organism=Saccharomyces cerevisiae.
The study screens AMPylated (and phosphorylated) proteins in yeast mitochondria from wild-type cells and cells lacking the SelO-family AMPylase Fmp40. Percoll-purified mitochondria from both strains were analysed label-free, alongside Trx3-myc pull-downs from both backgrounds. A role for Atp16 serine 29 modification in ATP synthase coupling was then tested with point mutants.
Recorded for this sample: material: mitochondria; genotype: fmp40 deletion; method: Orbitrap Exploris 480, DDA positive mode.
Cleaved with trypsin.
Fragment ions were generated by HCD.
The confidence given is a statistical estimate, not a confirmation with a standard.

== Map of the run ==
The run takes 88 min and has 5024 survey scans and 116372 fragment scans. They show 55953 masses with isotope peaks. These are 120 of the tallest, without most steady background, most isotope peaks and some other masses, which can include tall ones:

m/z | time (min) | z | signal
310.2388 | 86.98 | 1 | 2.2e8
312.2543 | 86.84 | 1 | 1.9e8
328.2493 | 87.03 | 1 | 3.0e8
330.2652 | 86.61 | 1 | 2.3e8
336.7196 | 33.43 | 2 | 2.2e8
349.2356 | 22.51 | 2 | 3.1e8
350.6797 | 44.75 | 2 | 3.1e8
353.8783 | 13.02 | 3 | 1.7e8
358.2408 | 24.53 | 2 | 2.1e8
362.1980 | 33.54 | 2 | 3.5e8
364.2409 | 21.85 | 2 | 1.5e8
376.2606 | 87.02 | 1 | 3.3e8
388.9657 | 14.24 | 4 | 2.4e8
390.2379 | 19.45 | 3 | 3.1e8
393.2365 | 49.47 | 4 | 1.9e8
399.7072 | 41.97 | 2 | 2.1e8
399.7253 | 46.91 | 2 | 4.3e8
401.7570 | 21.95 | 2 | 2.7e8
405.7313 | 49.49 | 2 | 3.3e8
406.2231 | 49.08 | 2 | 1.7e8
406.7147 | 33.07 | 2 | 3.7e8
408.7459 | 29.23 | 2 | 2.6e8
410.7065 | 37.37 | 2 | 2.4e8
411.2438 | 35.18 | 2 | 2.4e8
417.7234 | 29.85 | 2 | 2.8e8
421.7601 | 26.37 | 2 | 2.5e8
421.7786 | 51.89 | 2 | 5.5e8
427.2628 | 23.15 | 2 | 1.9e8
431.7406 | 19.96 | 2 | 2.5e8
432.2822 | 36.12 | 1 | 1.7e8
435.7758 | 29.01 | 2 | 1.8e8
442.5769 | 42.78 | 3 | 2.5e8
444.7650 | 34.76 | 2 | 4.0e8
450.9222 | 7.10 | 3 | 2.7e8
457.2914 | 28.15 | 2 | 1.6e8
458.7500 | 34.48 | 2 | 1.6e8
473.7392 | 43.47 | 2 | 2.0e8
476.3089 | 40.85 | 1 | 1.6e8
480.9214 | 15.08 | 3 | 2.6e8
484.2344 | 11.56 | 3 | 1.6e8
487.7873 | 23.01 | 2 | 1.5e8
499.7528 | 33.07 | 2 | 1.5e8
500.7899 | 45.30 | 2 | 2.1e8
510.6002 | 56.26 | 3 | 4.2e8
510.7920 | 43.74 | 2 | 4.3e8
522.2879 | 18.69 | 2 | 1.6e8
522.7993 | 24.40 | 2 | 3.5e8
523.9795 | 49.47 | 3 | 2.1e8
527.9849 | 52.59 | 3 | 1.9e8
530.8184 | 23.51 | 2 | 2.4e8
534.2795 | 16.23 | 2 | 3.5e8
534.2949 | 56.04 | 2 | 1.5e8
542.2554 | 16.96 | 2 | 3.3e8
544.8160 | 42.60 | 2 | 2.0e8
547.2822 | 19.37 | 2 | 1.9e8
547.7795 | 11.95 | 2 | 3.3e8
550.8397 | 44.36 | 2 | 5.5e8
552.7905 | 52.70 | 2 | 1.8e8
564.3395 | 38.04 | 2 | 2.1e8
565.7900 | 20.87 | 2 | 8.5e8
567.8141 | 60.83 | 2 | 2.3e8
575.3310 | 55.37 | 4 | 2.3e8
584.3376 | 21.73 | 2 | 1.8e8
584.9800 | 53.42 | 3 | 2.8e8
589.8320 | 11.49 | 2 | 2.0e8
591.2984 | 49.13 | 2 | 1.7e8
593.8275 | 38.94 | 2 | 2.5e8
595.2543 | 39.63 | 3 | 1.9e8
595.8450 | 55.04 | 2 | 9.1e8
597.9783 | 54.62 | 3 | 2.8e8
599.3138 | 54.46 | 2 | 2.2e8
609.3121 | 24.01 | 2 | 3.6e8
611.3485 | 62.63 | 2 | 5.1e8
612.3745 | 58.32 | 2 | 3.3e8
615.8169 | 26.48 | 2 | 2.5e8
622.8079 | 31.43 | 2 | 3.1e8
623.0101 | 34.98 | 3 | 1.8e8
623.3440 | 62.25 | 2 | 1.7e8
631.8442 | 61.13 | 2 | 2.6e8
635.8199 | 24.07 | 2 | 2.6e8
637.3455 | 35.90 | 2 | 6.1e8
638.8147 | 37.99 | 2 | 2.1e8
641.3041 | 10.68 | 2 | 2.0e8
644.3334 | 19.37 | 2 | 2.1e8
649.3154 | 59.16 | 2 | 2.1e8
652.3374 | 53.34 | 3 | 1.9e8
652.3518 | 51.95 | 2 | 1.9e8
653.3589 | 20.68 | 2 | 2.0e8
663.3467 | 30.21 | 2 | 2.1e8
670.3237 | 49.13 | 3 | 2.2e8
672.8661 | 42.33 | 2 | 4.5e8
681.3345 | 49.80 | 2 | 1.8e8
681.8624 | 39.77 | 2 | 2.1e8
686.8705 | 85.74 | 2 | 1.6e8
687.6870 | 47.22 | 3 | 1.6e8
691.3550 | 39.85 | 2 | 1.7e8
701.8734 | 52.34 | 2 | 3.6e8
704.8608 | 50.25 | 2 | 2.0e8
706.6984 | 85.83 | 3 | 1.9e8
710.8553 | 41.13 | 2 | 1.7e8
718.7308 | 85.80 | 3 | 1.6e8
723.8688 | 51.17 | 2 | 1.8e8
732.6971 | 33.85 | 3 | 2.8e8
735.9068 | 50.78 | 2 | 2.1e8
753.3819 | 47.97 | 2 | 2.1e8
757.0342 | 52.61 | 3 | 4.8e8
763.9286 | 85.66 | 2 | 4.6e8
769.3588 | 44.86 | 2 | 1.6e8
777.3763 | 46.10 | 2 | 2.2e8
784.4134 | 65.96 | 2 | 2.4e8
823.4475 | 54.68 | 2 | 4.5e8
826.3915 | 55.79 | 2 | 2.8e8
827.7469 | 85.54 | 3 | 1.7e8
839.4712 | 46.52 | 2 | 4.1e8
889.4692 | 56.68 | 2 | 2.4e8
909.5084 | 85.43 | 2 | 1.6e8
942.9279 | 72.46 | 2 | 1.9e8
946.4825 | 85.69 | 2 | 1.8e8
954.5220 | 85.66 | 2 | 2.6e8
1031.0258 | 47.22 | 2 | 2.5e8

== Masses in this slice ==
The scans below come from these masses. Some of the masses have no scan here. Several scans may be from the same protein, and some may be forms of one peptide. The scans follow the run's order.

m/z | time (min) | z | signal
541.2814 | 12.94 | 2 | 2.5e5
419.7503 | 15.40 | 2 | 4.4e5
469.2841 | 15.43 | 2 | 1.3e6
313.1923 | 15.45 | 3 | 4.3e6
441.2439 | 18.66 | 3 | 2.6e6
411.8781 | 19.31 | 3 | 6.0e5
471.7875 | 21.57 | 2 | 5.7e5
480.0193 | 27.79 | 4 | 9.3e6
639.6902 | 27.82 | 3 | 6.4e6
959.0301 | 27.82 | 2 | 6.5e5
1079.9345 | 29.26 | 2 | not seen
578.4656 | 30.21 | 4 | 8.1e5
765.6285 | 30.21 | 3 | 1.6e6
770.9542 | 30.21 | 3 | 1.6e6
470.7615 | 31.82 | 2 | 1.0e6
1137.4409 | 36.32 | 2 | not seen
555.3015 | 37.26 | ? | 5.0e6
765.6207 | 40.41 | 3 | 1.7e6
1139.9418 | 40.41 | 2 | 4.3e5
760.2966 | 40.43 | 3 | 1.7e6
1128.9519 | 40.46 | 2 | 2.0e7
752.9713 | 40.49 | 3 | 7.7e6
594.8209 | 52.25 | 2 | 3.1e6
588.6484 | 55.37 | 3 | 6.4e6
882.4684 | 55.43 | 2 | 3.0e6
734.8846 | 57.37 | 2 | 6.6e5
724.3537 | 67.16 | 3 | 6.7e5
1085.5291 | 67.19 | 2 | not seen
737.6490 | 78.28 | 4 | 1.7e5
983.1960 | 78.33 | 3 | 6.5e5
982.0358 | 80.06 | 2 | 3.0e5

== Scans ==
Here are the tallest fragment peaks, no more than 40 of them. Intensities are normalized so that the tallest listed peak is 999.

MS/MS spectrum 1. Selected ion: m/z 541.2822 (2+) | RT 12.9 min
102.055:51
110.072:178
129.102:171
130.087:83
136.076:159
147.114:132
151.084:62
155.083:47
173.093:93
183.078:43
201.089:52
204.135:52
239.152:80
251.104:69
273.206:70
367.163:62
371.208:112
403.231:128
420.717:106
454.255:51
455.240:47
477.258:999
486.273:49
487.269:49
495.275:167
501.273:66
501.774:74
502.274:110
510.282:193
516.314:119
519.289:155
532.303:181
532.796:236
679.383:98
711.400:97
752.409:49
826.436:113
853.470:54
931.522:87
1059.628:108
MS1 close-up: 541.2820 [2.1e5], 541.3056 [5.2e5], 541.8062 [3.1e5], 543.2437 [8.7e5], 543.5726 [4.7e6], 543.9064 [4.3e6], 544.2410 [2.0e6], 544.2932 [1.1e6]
Matches:
1) EATTYIAQGK (very strong)
Labelled peaks:
102.055: a1
129.102: y1-H2O
130.087: y1-NH3
136.076: imm. Y
147.114: y1
173.093: a2
183.078: b2-H2O
201.089: b2
204.135: y2
403.231: y4
516.314: y5
679.383: y6

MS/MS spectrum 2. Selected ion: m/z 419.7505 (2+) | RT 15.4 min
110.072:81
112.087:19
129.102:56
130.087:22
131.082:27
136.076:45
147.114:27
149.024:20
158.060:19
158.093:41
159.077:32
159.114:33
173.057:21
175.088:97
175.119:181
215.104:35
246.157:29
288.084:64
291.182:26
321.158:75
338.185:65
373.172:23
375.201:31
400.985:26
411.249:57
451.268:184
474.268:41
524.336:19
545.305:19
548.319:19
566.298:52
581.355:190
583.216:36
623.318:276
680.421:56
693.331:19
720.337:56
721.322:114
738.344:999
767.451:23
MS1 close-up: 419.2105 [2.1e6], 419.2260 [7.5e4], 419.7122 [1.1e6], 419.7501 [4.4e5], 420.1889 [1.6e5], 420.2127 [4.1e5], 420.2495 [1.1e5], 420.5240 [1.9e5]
Matches:
1) ASVGIHVR (very strong)
Labelled peaks:
110.072: imm. H
112.087: imm. R-NH3
131.082: a2
158.093: y1-NH3
159.077: b2
175.119: y1
291.182: y5^2
411.249: y3
524.336: y4
581.355: y5
680.421: y6
767.451: y7

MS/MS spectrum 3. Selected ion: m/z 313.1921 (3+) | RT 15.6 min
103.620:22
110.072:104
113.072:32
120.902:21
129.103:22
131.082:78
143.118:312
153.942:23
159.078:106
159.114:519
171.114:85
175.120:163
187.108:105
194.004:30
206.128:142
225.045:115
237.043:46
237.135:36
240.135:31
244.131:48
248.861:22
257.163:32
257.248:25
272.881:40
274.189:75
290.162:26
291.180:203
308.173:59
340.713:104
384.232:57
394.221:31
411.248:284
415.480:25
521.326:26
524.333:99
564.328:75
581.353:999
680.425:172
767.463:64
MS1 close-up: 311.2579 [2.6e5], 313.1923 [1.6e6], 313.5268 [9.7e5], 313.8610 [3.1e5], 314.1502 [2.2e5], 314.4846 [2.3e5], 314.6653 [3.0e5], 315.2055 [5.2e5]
Against scan 2, the neutral mass is about 99.07 Da heavier. Shared peaks include that scan's y1, y3, y4, y5, y5^2, y6 and y7.
Matches:
1) VASVGIHVR (very strong)
Labelled peaks:
110.072: imm. H
131.082: internal AS-CO
143.118: a2
159.078: internal AS
159.114: internal SV-CO
171.114: b2
175.120: y1
187.108: internal SV
206.128: y3^2
237.135: internal HV
240.135: b3-H2O
244.131: internal SVG
257.163: y2-NH3
274.189: y2
291.180: y5^2
308.173: internal GIH
340.713: y6^2
384.232: y7^2
394.221: y3-NH3
411.248: y3
524.333: y4
564.328: y5-NH3
581.353: y5
680.425: y6
767.463: y7

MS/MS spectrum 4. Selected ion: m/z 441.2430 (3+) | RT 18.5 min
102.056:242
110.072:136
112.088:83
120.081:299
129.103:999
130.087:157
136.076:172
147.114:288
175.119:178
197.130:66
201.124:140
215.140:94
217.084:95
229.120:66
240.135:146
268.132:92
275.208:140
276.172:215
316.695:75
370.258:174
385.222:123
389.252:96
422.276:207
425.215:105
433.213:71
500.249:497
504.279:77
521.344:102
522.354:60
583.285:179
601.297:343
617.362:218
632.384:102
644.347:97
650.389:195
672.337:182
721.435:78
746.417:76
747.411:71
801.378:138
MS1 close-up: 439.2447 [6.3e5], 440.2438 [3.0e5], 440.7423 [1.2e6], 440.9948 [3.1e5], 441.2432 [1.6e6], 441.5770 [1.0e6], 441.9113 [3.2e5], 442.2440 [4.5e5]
Matches:
1) RLDDTAEVFKK (very strong)
Labelled peaks:
102.056: imm. E
112.088: imm. R-NH3
120.081: imm. F
129.103: y1-H2O
130.087: y1-NH3
147.114: y1
201.124: internal LD-CO
217.084: internal DT
229.120: internal LD
275.208: y2
276.172: internal FK
316.695: y5-H2O^2
385.222: b3
422.276: y3
500.249: b4
521.344: y4
583.285: b5-H2O
601.297: b5
632.384: y5-H2O
650.389: y5
672.337: b6
721.435: y6
801.378: b7

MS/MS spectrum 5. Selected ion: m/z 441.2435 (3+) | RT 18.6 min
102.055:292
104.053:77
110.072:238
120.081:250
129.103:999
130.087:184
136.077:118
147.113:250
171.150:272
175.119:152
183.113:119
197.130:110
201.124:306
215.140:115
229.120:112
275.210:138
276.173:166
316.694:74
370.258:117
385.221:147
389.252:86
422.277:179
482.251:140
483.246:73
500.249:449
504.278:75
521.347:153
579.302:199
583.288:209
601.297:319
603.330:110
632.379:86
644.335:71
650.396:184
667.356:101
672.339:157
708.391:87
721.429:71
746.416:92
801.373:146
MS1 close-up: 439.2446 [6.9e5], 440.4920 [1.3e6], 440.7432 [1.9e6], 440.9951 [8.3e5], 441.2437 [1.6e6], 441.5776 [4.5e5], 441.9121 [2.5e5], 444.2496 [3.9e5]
The same precursor as scan 4 and at about the same time. The peaks in common include that scan's b6, b7, y1, y2, y3, y4, y5 and y6.
Matches:
1) RLDDTAEVFKK (very strong)
Labelled peaks:
102.055: imm. E
120.081: imm. F
129.103: y1-H2O
130.087: y1-NH3
147.113: y1
201.124: internal LD-CO
229.120: internal LD
275.210: y2
276.173: internal FK
316.694: y5-H2O^2
385.221: b3
422.277: y3
500.249: b4
521.347: y4
579.302: b10-H2O^2
583.288: b5-H2O
601.297: b5
632.379: y5-H2O
644.335: a6
650.396: y5
672.339: b6
721.429: y6
801.373: b7

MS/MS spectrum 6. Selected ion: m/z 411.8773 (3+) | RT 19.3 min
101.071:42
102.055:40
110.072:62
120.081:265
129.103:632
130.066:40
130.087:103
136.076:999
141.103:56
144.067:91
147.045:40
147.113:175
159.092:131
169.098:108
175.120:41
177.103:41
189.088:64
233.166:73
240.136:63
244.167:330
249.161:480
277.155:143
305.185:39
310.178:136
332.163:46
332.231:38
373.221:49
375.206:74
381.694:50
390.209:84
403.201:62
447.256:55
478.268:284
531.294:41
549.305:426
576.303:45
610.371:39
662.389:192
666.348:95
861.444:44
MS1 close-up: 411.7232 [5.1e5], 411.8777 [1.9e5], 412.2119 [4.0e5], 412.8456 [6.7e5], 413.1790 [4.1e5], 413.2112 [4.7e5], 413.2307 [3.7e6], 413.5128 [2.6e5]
Matches:
1) DTGVWVEN(deam)GKK (strong)
Labelled peaks:
102.055: imm. E
129.103: y1-H2O
130.087: y1-NH3
147.113: y1
159.092: imm. W
189.088: a2
332.231: y3
447.256: y4
576.303: y5
861.444: y7

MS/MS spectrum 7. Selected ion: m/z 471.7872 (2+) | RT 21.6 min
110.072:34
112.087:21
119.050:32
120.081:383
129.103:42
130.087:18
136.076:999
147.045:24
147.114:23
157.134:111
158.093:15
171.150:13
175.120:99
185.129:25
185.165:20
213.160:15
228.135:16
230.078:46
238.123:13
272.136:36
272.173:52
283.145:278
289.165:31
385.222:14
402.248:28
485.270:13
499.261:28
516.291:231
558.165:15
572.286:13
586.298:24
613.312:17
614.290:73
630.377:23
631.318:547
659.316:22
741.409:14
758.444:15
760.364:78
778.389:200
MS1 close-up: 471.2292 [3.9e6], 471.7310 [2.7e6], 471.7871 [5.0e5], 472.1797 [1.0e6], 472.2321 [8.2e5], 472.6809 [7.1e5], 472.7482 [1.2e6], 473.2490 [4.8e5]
Matches:
1) AIQGEIIAK (strong)
Labelled peaks:
129.103: y1-H2O
130.087: y1-NH3
147.114: y1
157.134: a2
185.129: b2
630.377: y6
741.409: y7-NH3
758.444: y7

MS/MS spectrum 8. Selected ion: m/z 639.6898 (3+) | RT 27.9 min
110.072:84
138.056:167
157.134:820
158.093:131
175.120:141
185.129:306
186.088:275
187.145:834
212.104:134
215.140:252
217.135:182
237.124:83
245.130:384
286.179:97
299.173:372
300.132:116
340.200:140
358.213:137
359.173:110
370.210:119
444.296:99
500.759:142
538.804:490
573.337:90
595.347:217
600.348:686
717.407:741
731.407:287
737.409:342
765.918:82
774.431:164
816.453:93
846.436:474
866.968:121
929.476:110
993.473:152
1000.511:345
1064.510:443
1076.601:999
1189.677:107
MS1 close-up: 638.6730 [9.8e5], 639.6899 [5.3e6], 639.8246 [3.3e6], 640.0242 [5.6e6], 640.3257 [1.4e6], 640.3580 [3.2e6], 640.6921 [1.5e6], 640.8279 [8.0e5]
Matches:
1) AINANPFLPNKHPVTQR (very strong)
Labelled peaks:
110.072: imm. H
157.134: a2
158.093: y1-NH3
175.120: y1
185.129: b2
186.088: internal NA
212.104: internal NP
217.135: internal PF-CO
245.130: internal PF
299.173: b3
300.132: internal NAN
340.200: internal PNK
358.213: internal PFL
359.173: internal NPF
370.210: b4
538.804: y9^2
595.347: y10^2
600.348: y5
717.407: y12^2
737.409: y6
765.918: y13-NH3^2
774.431: y13^2
866.968: y15^2
1076.601: y9
1189.677: y10

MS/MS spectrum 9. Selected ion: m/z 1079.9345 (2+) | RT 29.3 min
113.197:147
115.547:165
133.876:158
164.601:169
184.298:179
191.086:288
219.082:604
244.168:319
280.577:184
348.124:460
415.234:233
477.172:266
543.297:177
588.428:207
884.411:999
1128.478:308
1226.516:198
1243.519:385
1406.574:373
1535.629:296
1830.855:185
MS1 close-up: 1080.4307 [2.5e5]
Matches:
1) M(ox)AEEFEYDDEPDEQGNPK (very strong)
Labelled peaks:
191.086: a2
219.082: b2
244.168: y2
348.124: b3
415.234: y4
477.172: b4
543.297: y5
884.411: y8
1128.478: y10
1226.516: y11-NH3
1243.519: y11
1406.574: y12
1535.629: y13

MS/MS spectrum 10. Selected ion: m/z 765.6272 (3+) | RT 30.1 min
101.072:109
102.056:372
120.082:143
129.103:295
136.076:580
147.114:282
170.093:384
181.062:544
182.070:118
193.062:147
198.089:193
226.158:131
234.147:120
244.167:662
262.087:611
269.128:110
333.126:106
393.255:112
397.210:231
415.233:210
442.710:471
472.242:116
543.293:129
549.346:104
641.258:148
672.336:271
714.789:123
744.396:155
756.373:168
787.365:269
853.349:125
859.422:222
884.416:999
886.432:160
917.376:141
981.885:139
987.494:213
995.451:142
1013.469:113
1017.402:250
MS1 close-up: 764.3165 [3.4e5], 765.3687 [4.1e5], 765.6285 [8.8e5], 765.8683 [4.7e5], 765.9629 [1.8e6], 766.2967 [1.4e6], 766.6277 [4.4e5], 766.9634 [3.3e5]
Against scan 9, the neutral mass is about 136.01 Da heavier. Shared peaks include scan 9's y2, y4, y5 and y8.
Matches:
1) NM(ox)AEEFEYDDEPDEQGNPK and a sodium ion in place of a proton (+21.982 Da), position not fixed by the fragments (strong)
Labelled peaks:
101.072: imm. Q
102.056: imm. E
120.082: imm. F
129.103: y1-H2O
136.076: imm. Y
147.114: y1
198.089: b2-CH4SO
226.158: y2-H2O
244.167: y2
262.087: b2
269.128: b3-CH4SO
333.126: b3
415.233: y4
442.710: y8^2
543.293: y5
641.258: internal PDEQGN
672.336: y6
714.789: y12^2
787.365: y7
884.416: y8
981.885: y16^2
995.451: y9-H2O
1013.469: y9
1017.402: y17^2

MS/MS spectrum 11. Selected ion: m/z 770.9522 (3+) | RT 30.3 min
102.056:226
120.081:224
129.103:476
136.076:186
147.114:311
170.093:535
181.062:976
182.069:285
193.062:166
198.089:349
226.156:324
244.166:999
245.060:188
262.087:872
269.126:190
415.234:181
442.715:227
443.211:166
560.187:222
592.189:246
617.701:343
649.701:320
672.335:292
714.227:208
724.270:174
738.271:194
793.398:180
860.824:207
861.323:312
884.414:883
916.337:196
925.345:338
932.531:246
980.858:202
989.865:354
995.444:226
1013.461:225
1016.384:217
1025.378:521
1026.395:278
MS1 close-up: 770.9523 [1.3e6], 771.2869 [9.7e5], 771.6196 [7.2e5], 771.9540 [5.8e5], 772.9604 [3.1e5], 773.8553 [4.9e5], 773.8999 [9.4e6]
Compared with scan 10, this peptide measures about 15.97 Da heavier. Recurring here: that scan's b2, y1, y2, y4, y6, y8, y8^2 and y9. Shifted by that mass, divided by the ion's charge: that scan's y16^2 to 989.865, y17^2 to 1025.378.
Matches:
1) NM(ox)AEEFEYDDEPDEQGNPK, carrying a calcium ion in place of two protons (+37.947 Da) at an undetermined site (strong)
Labelled peaks:
102.056: imm. E
120.081: imm. F
129.103: y1-H2O
136.076: imm. Y
147.114: y1
198.089: b2-CH4SO
226.156: y2-H2O
244.166: y2
245.060: b2-NH3
262.087: b2
269.126: b3-CH4SO
415.234: y4
442.715: y8^2
672.335: y6
860.824: y14^2
861.323: y14^2 isotope
884.414: y8
916.337: y15-H2O^2
925.345: y15^2
980.858: y16-H2O^2
989.865: y16^2
995.444: y9-H2O
1013.461: y9
1016.384: y17-H2O^2
1025.378: y17^2

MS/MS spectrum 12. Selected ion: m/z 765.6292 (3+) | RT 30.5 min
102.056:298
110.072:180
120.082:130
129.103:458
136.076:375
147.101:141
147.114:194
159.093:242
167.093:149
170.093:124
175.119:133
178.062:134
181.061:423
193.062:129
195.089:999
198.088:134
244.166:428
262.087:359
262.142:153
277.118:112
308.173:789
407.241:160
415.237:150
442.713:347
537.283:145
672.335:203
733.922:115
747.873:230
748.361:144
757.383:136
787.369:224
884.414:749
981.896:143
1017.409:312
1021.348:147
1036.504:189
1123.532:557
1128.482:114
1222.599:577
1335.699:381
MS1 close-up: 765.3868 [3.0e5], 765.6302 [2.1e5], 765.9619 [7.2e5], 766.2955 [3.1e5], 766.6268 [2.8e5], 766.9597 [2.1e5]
Same precursor as scan 10 and at about the same time. A modification may sit on another residue here, which would move the fragments between the two sites. Recurring here: scan 10's y2, y4, y6, y7, y8, y8^2, y16^2 and y17^2.
Matches:
1) NM(ox)AEEFEYDDEPDEQGNPK and a sodium ion in place of a proton (+21.982 Da), position not fixed by the fragments (strong)
Labelled peaks:
102.056: imm. E
120.082: imm. F
129.103: y1-H2O
136.076: imm. Y
147.114: y1
198.088: b2-CH4SO
244.166: y2
262.087: b2
415.237: y4
442.713: y8^2
672.335: y6
787.369: y7
884.414: y8
981.896: y16^2
1017.409: y17^2
1128.482: y10

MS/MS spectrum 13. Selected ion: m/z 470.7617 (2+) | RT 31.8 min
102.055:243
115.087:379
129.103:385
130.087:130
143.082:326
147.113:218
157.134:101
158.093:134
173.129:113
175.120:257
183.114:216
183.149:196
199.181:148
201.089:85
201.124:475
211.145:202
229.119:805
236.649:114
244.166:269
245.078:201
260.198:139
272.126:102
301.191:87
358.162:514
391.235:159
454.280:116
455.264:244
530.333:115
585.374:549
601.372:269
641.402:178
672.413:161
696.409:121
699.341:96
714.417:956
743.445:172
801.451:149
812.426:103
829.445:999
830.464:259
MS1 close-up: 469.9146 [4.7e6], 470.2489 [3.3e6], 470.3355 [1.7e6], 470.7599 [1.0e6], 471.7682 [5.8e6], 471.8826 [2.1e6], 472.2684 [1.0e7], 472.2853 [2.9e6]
Matches:
1) KLFFEEK (strong)
Labelled peaks:
102.055: imm. E
129.103: y1-H2O
130.087: y1-NH3
147.113: y1
699.341: y5
812.426: y6

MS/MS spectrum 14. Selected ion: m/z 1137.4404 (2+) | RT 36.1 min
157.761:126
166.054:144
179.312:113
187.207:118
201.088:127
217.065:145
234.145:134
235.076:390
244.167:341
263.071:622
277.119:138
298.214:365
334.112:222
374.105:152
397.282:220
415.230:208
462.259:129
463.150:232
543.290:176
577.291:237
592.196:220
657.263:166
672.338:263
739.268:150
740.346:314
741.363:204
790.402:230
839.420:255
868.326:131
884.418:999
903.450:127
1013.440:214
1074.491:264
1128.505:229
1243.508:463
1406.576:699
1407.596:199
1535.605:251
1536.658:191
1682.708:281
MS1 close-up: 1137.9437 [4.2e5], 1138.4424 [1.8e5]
Compared with scan 10, this peptide measures about 20.99 Da lighter. The peaks in common include that scan's y2, y4, y5, y6 and y8.
Matches:
1) N(deam)M(ox)AEEFEYDDEPDEQGNPK (very strong)
Labelled peaks:
201.088: internal AE
235.076: a2
244.167: y2
263.071: b2
277.119: internal EF
334.112: b3
415.230: y4
463.150: b4
543.290: y5
592.196: b5
672.338: y6
739.268: b6
884.418: y8
1013.440: y9
1128.505: y10
1243.508: y11
1406.576: y12
1535.605: y13
1682.708: y14

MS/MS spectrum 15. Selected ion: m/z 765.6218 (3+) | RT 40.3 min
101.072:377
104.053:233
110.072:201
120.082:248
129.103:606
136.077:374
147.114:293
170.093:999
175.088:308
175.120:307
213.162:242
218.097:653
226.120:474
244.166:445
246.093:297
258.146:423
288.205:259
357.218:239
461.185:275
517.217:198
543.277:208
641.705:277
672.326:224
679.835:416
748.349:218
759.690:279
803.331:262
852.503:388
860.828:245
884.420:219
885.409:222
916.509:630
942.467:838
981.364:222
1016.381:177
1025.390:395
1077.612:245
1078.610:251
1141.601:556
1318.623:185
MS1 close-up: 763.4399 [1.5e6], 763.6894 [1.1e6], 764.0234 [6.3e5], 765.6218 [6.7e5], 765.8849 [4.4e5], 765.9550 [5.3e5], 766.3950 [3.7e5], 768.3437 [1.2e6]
Matches:
1) NMAEEFEYDDEPDEQGNPK with a potassium ion in place of a proton (+37.956 Da); the site is not settled (weak)
Labelled peaks:
101.072: imm. Q
104.053: imm. M
120.082: imm. F
129.103: y1-H2O
136.077: imm. Y
147.114: y1
218.097: a2
244.166: y2
246.093: b2
672.326: y6
860.828: y14^2
884.420: y8
981.364: y16-NH3^2
1016.381: y17-H2O^2
1025.390: y17^2

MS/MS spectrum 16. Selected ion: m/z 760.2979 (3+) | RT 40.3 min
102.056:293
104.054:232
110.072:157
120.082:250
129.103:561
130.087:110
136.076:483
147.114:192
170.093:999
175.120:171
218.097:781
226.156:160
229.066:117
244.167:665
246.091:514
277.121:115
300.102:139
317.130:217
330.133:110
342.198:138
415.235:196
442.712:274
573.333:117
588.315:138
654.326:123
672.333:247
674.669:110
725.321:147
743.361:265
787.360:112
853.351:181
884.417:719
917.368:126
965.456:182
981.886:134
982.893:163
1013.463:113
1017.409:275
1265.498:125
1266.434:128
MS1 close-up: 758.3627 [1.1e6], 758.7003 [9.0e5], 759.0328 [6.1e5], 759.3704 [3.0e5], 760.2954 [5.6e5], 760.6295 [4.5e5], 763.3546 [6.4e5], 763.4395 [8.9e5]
Relative to scan 10, this peptide measures about 15.99 Da lighter. The peaks in common include that scan's y4, y6, y7, y8, y8^2, y9, y16^2 and y17^2. Moved by the same mass: that scan's b3 to 317.130.
Matches:
1) NMAEEFEYDDEPDEQGNPK and a sodium ion in place of a proton (+21.982 Da), position not fixed by the fragments (strong)
Labelled peaks:
102.056: imm. E
104.054: imm. M
120.082: imm. F
129.103: y1-H2O
130.087: y1-NH3
136.076: imm. Y
147.114: y1
218.097: a2
226.156: y2-H2O
229.066: b2-NH3
244.167: y2
246.091: b2
277.121: internal EF
300.102: b3-NH3
317.130: b3
330.133: internal AEE
415.235: y4
442.712: y8^2
654.326: y6-H2O
672.333: y6
787.360: y7
884.417: y8
917.368: y15^2
981.886: y16^2
1013.463: y9
1017.409: y17^2
1265.498: y11
1266.434: b10

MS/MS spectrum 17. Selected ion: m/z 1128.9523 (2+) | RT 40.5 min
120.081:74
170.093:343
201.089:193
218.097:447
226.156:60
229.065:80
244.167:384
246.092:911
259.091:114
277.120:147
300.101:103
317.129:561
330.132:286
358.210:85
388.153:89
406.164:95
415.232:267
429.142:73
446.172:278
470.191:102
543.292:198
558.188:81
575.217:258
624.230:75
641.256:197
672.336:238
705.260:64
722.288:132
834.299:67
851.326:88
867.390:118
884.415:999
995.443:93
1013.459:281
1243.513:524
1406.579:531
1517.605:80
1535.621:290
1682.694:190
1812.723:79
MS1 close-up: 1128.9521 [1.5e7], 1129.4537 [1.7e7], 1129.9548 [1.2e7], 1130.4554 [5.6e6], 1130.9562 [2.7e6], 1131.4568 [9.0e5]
Relative to scan 16, this peptide measures about 21.98 Da lighter. Recurring here: scan 16's b2, b3, y2, y4, y6, y8 and y9. Moved by the same mass: that scan's y11 to 1243.513.
Matches:
1) NMAEEFEYDDEPDEQGNPK (very strong)
Labelled peaks:
120.081: imm. F
201.089: internal AE
218.097: a2
226.156: y2-H2O
229.065: b2-NH3
244.167: y2
246.092: b2
259.091: internal EE
277.120: internal EF
300.101: b3-NH3
317.129: b3
330.132: internal AEE
358.210: y3
388.153: internal EEF-H2O
406.164: internal EEF
415.232: y4
429.142: b4-NH3
446.172: b4
470.191: internal PDEQ
543.292: y5
558.188: b5-NH3
575.217: b5
641.256: internal PDEQGN
672.336: y6
705.260: b6-NH3
722.288: b6
834.299: b7-NH3
851.326: b7
867.390: y8-NH3
884.415: y8
995.443: y9-H2O
1013.459: y9
1243.513: y11
1406.579: y12
1517.605: y13-H2O
1535.621: y13
1682.694: y14

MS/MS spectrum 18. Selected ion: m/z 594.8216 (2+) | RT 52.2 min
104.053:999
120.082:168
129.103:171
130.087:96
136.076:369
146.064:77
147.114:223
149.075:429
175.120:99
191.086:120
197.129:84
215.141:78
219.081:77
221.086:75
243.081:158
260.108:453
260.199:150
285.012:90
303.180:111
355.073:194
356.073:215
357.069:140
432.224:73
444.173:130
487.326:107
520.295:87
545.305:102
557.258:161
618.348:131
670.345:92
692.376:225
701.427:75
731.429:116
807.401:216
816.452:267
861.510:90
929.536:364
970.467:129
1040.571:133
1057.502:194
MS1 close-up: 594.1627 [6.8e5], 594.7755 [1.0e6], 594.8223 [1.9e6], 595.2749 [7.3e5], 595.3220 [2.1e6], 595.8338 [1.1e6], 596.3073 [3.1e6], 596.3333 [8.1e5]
Matches:
1) MQIDDVNILK (very strong)
Labelled peaks:
104.053: imm. M
129.103: y1-H2O
130.087: y1-NH3
147.114: y1
243.081: b2-NH3
260.108: b2
260.199: y2
444.173: internal DDVN
487.326: y4
520.295: y9-H2O^2
701.427: y6
816.452: y7
929.536: y8
1040.571: y9-NH3
Probable co-eluting peptide: MSYDFLEQR (2+, m/z 594.77): y1 175.120, b2 219.081, y2 303.180, y3 432.224, y4 545.305, y5 692.376, y6 807.401, y7 970.467, y8 1057.502

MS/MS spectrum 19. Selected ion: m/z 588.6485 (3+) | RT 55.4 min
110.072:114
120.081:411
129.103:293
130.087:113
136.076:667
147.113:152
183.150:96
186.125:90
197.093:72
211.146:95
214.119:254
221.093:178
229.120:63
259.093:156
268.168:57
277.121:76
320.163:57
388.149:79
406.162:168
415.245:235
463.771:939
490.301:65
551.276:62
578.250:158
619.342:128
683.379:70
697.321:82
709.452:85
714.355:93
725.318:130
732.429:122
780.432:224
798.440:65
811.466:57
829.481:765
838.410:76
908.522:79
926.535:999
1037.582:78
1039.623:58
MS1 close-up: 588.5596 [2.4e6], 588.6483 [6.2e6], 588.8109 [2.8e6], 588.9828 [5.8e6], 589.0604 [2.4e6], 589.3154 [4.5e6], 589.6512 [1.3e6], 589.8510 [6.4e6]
Matches:
1) YGVEEFLPPIENTKK (very strong)
Labelled peaks:
120.081: imm. F
129.103: y1-H2O
130.087: y1-NH3
136.076: imm. Y
147.113: y1
183.150: internal LP-CO
211.146: internal LP
221.093: b2
229.120: internal VE
259.093: internal EE
277.121: internal EF
320.163: b3
406.162: internal EEF
415.245: y7^2
463.771: y8^2
490.301: y4
578.250: b5
619.342: y5
683.379: internal PIENTK
697.321: a6
725.318: b6
732.429: y6
811.466: y7-H2O
829.481: y7
838.410: b7
908.522: y8-H2O
926.535: y8
1039.623: y9

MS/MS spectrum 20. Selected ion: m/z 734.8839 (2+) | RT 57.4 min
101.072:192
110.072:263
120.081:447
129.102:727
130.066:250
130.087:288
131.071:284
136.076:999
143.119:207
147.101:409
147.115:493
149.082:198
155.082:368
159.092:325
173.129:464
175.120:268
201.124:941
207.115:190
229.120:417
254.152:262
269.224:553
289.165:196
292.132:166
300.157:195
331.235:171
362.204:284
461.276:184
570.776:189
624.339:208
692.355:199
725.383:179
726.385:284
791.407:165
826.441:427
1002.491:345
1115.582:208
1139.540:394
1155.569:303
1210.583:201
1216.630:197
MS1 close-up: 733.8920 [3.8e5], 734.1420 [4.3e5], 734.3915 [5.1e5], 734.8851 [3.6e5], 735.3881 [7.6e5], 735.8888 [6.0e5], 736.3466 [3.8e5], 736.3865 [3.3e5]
Matches:
1) LSLDDVTTYVNTK (very strong)
Labelled peaks:
129.102: y1-H2O
130.087: y1-NH3
136.076: imm. Y
147.115: y1
173.129: a2
201.124: b2
362.204: y3
461.276: y4
624.339: y5
725.383: y6
726.385: p-NH3^2
826.441: y7
1155.569: y10

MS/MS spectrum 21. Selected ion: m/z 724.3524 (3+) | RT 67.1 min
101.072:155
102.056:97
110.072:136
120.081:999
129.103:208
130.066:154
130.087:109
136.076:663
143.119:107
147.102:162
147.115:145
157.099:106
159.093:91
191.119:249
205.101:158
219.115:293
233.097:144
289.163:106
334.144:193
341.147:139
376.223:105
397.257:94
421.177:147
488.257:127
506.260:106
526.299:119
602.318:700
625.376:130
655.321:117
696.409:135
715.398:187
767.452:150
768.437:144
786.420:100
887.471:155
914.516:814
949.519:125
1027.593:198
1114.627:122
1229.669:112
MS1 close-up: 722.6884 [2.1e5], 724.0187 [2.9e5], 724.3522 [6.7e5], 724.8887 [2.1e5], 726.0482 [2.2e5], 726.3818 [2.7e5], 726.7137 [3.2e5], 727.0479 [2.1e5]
Matches:
1) TMTPDQIAAYESFIPETQK picked at isotope +1 (strong)
2) TMTPDQ(deam)IAAYESFIPETQK (very weak)
The extra dalton could be deamidation or an isotope peak.
Labelled peaks (first sequence):
101.072: imm. Q
102.056: imm. E
120.081: imm. F
129.103: y1-H2O
130.087: y1-NH3
136.076: imm. Y
147.115: y1
205.101: a2
233.097: b2
334.144: b3
341.147: internal PDQ
376.223: y3
602.318: y5
715.398: y6
949.519: y8

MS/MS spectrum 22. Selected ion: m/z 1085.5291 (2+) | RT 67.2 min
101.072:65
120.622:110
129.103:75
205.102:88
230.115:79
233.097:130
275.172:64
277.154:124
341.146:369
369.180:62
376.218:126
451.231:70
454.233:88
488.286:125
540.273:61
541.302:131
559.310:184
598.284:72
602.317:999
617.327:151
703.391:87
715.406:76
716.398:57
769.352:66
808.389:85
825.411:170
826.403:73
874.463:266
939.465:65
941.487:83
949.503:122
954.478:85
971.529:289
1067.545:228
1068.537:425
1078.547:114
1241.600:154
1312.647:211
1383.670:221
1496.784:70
Matches:
1) TMTPDQIAAYESFIPETQK (very strong)
Labelled peaks:
101.072: imm. Q
129.103: y1-H2O
205.102: a2
233.097: b2
275.172: y2
341.146: internal PDQ
376.218: y3
454.233: internal PDQI
602.317: y5
715.406: y6
769.352: b7-H2O
949.503: y8
1078.547: y9
1241.600: y10
1312.647: y11
1383.670: y12
1496.784: y13

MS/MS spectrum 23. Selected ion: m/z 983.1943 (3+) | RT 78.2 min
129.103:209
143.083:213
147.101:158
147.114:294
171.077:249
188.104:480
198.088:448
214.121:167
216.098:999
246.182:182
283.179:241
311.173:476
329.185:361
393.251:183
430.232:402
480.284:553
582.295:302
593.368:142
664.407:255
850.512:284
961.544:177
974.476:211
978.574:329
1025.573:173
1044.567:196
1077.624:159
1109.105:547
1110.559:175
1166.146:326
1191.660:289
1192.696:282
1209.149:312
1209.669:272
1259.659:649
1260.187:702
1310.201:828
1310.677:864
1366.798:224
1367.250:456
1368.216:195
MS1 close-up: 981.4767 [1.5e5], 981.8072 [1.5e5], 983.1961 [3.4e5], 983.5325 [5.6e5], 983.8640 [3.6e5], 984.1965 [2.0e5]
Matches:
1) NTLTTSIMEQRPDAVVNVQSVAISFVK (very strong)
Labelled peaks:
129.103: y1-H2O
147.114: y1
188.104: a2
198.088: b2-H2O
214.121: internal VN
216.098: b2
246.182: y2
311.173: b3-H2O
329.185: b3
393.251: y3
430.232: b4
480.284: y4
593.368: y5
664.407: y6
850.512: y8
961.544: y9-NH3
978.574: y9
1077.624: y10
1109.105: y20^2
1191.660: y11
1209.149: y22^2
1259.659: y23^2
1310.201: y24^2

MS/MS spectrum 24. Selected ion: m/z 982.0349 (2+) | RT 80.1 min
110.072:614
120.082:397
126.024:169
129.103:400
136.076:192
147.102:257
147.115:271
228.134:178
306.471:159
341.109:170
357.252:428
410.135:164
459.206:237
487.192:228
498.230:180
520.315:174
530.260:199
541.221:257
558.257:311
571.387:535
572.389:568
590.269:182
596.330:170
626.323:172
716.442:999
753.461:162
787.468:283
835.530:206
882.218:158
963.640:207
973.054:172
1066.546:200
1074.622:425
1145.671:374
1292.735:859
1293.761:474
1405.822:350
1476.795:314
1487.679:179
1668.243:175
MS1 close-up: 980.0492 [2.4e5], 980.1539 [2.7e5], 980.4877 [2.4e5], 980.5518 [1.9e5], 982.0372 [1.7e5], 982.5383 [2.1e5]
Matches:
1) GDASNLIFASSLAPVYPLK (very strong)
Labelled peaks:
120.082: imm. F
129.103: y1-H2O
136.076: imm. Y
147.115: y1
228.134: internal NL
357.252: y3
520.315: y4
530.260: a6
541.221: b6-NH3
558.257: b6
716.442: y6
787.468: y7
1074.622: y10
1145.671: y11
1292.735: y12
1405.822: y13

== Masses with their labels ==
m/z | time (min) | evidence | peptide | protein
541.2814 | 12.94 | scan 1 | EATTYIAQGK | ADK2
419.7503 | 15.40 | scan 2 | ASVGIHVR | LIP2
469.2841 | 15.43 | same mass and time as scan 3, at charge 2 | VASVGIHVR | LIP2
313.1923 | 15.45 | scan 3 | VASVGIHVR | LIP2
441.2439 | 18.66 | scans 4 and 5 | RLDDTAEVFKK | ADK2
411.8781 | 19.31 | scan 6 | DTGVWVEN(deam)GKK | LIP2
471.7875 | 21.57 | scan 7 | AIQGEIIAK | IRC3
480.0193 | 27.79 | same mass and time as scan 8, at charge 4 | AINANPFLPNKHPVTQR | MRPL25
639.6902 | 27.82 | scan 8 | AINANPFLPNKHPVTQR | MRPL25
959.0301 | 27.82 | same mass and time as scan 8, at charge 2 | AINANPFLPNKHPVTQR | MRPL25
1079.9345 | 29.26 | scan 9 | M(ox)AEEFEYDDEPDEQGNPK | CYT1
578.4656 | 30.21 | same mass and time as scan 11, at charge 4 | NM(ox)AEEFEYDDEPDEQGNPK, carrying a calcium ion in place of two protons (+37.947 Da) at an undetermined site | CYT1
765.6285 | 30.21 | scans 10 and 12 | NM(ox)AEEFEYDDEPDEQGNPK plus a sodium ion in place of a proton (+21.982 Da), site not determined | CYT1
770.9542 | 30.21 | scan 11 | NM(ox)AEEFEYDDEPDEQGNPK with a calcium ion in place of two protons (+37.947 Da) (unlocalised) | CYT1
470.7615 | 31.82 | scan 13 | KLFFEEK | MRPL25
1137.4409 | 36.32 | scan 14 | N(deam)M(ox)AEEFEYDDEPDEQGNPK | CYT1
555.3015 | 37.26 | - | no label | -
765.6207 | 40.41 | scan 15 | NMAEEFEYDDEPDEQGNPK, carrying a potassium ion in place of a proton (+37.956 Da) at an undetermined site (only a guess) | CYT1, if the peptide is right
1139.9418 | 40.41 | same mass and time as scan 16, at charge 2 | NMAEEFEYDDEPDEQGNPK + a sodium ion in place of a proton (+21.982 Da) (site open) | CYT1
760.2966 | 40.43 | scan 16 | NMAEEFEYDDEPDEQGNPK plus a sodium ion in place of a proton (+21.982 Da), site not determined | CYT1
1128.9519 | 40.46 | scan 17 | NMAEEFEYDDEPDEQGNPK | CYT1
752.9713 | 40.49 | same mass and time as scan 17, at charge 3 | NMAEEFEYDDEPDEQGNPK | CYT1
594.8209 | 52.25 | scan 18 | MQIDDVNILK | LIP2
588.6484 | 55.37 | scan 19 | YGVEEFLPPIENTKK | MRPL25
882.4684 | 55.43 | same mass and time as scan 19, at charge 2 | YGVEEFLPPIENTKK | MRPL25
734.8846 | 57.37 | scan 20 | LSLDDVTTYVNTK | IRC3
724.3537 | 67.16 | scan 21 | TMTPDQIAAYESFIPETQK picked at isotope +1 | LIP2
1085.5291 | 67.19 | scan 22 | TMTPDQIAAYESFIPETQK | LIP2
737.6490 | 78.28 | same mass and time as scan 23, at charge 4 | NTLTTSIMEQRPDAVVNVQSVAISFVK | LIP2
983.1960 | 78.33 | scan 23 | NTLTTSIMEQRPDAVVNVQSVAISFVK | LIP2
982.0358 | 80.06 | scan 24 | GDASNLIFASSLAPVYPLK | IRC3

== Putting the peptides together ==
- Scans 1, 4 and 5: 2 peptides of GTP:AMP phosphotransferase, mitochondrial (ADK2, P26364). These scans cover residues 63-72 and 178-188 of its 225 residues.
- Scans 2, 3, 6, 18, 21, 22 and 23: 6 peptides of Octanoyltransferase, mitochondrial (LIP2, Q06005). These scans cover residues 132-150, 227-237, 239-247, 276-302 and 316-325 of its 328 residues.
- Scans 7, 20 and 24: 3 peptides of Putative ATP-dependent helicase IRC3 (IRC3, Q06683). These scans cover residues 418-426, 639-651 and 655-673 of its 689 residues.
- Scans 8, 13 and 19: 3 peptides of Large ribosomal subunit protein mL59 (MRPL25, P23369). These scans cover residues 36-52 and 73-93 of its 157 residues.
- Scans 9, 10, 11, 12, 14, 16 and 17: 2 peptides of Cytochrome c1, heme protein, mitochondrial (CYT1, P07143). These scans cover residues 127-145 of its 309 residues. Scan 15 may belong here too.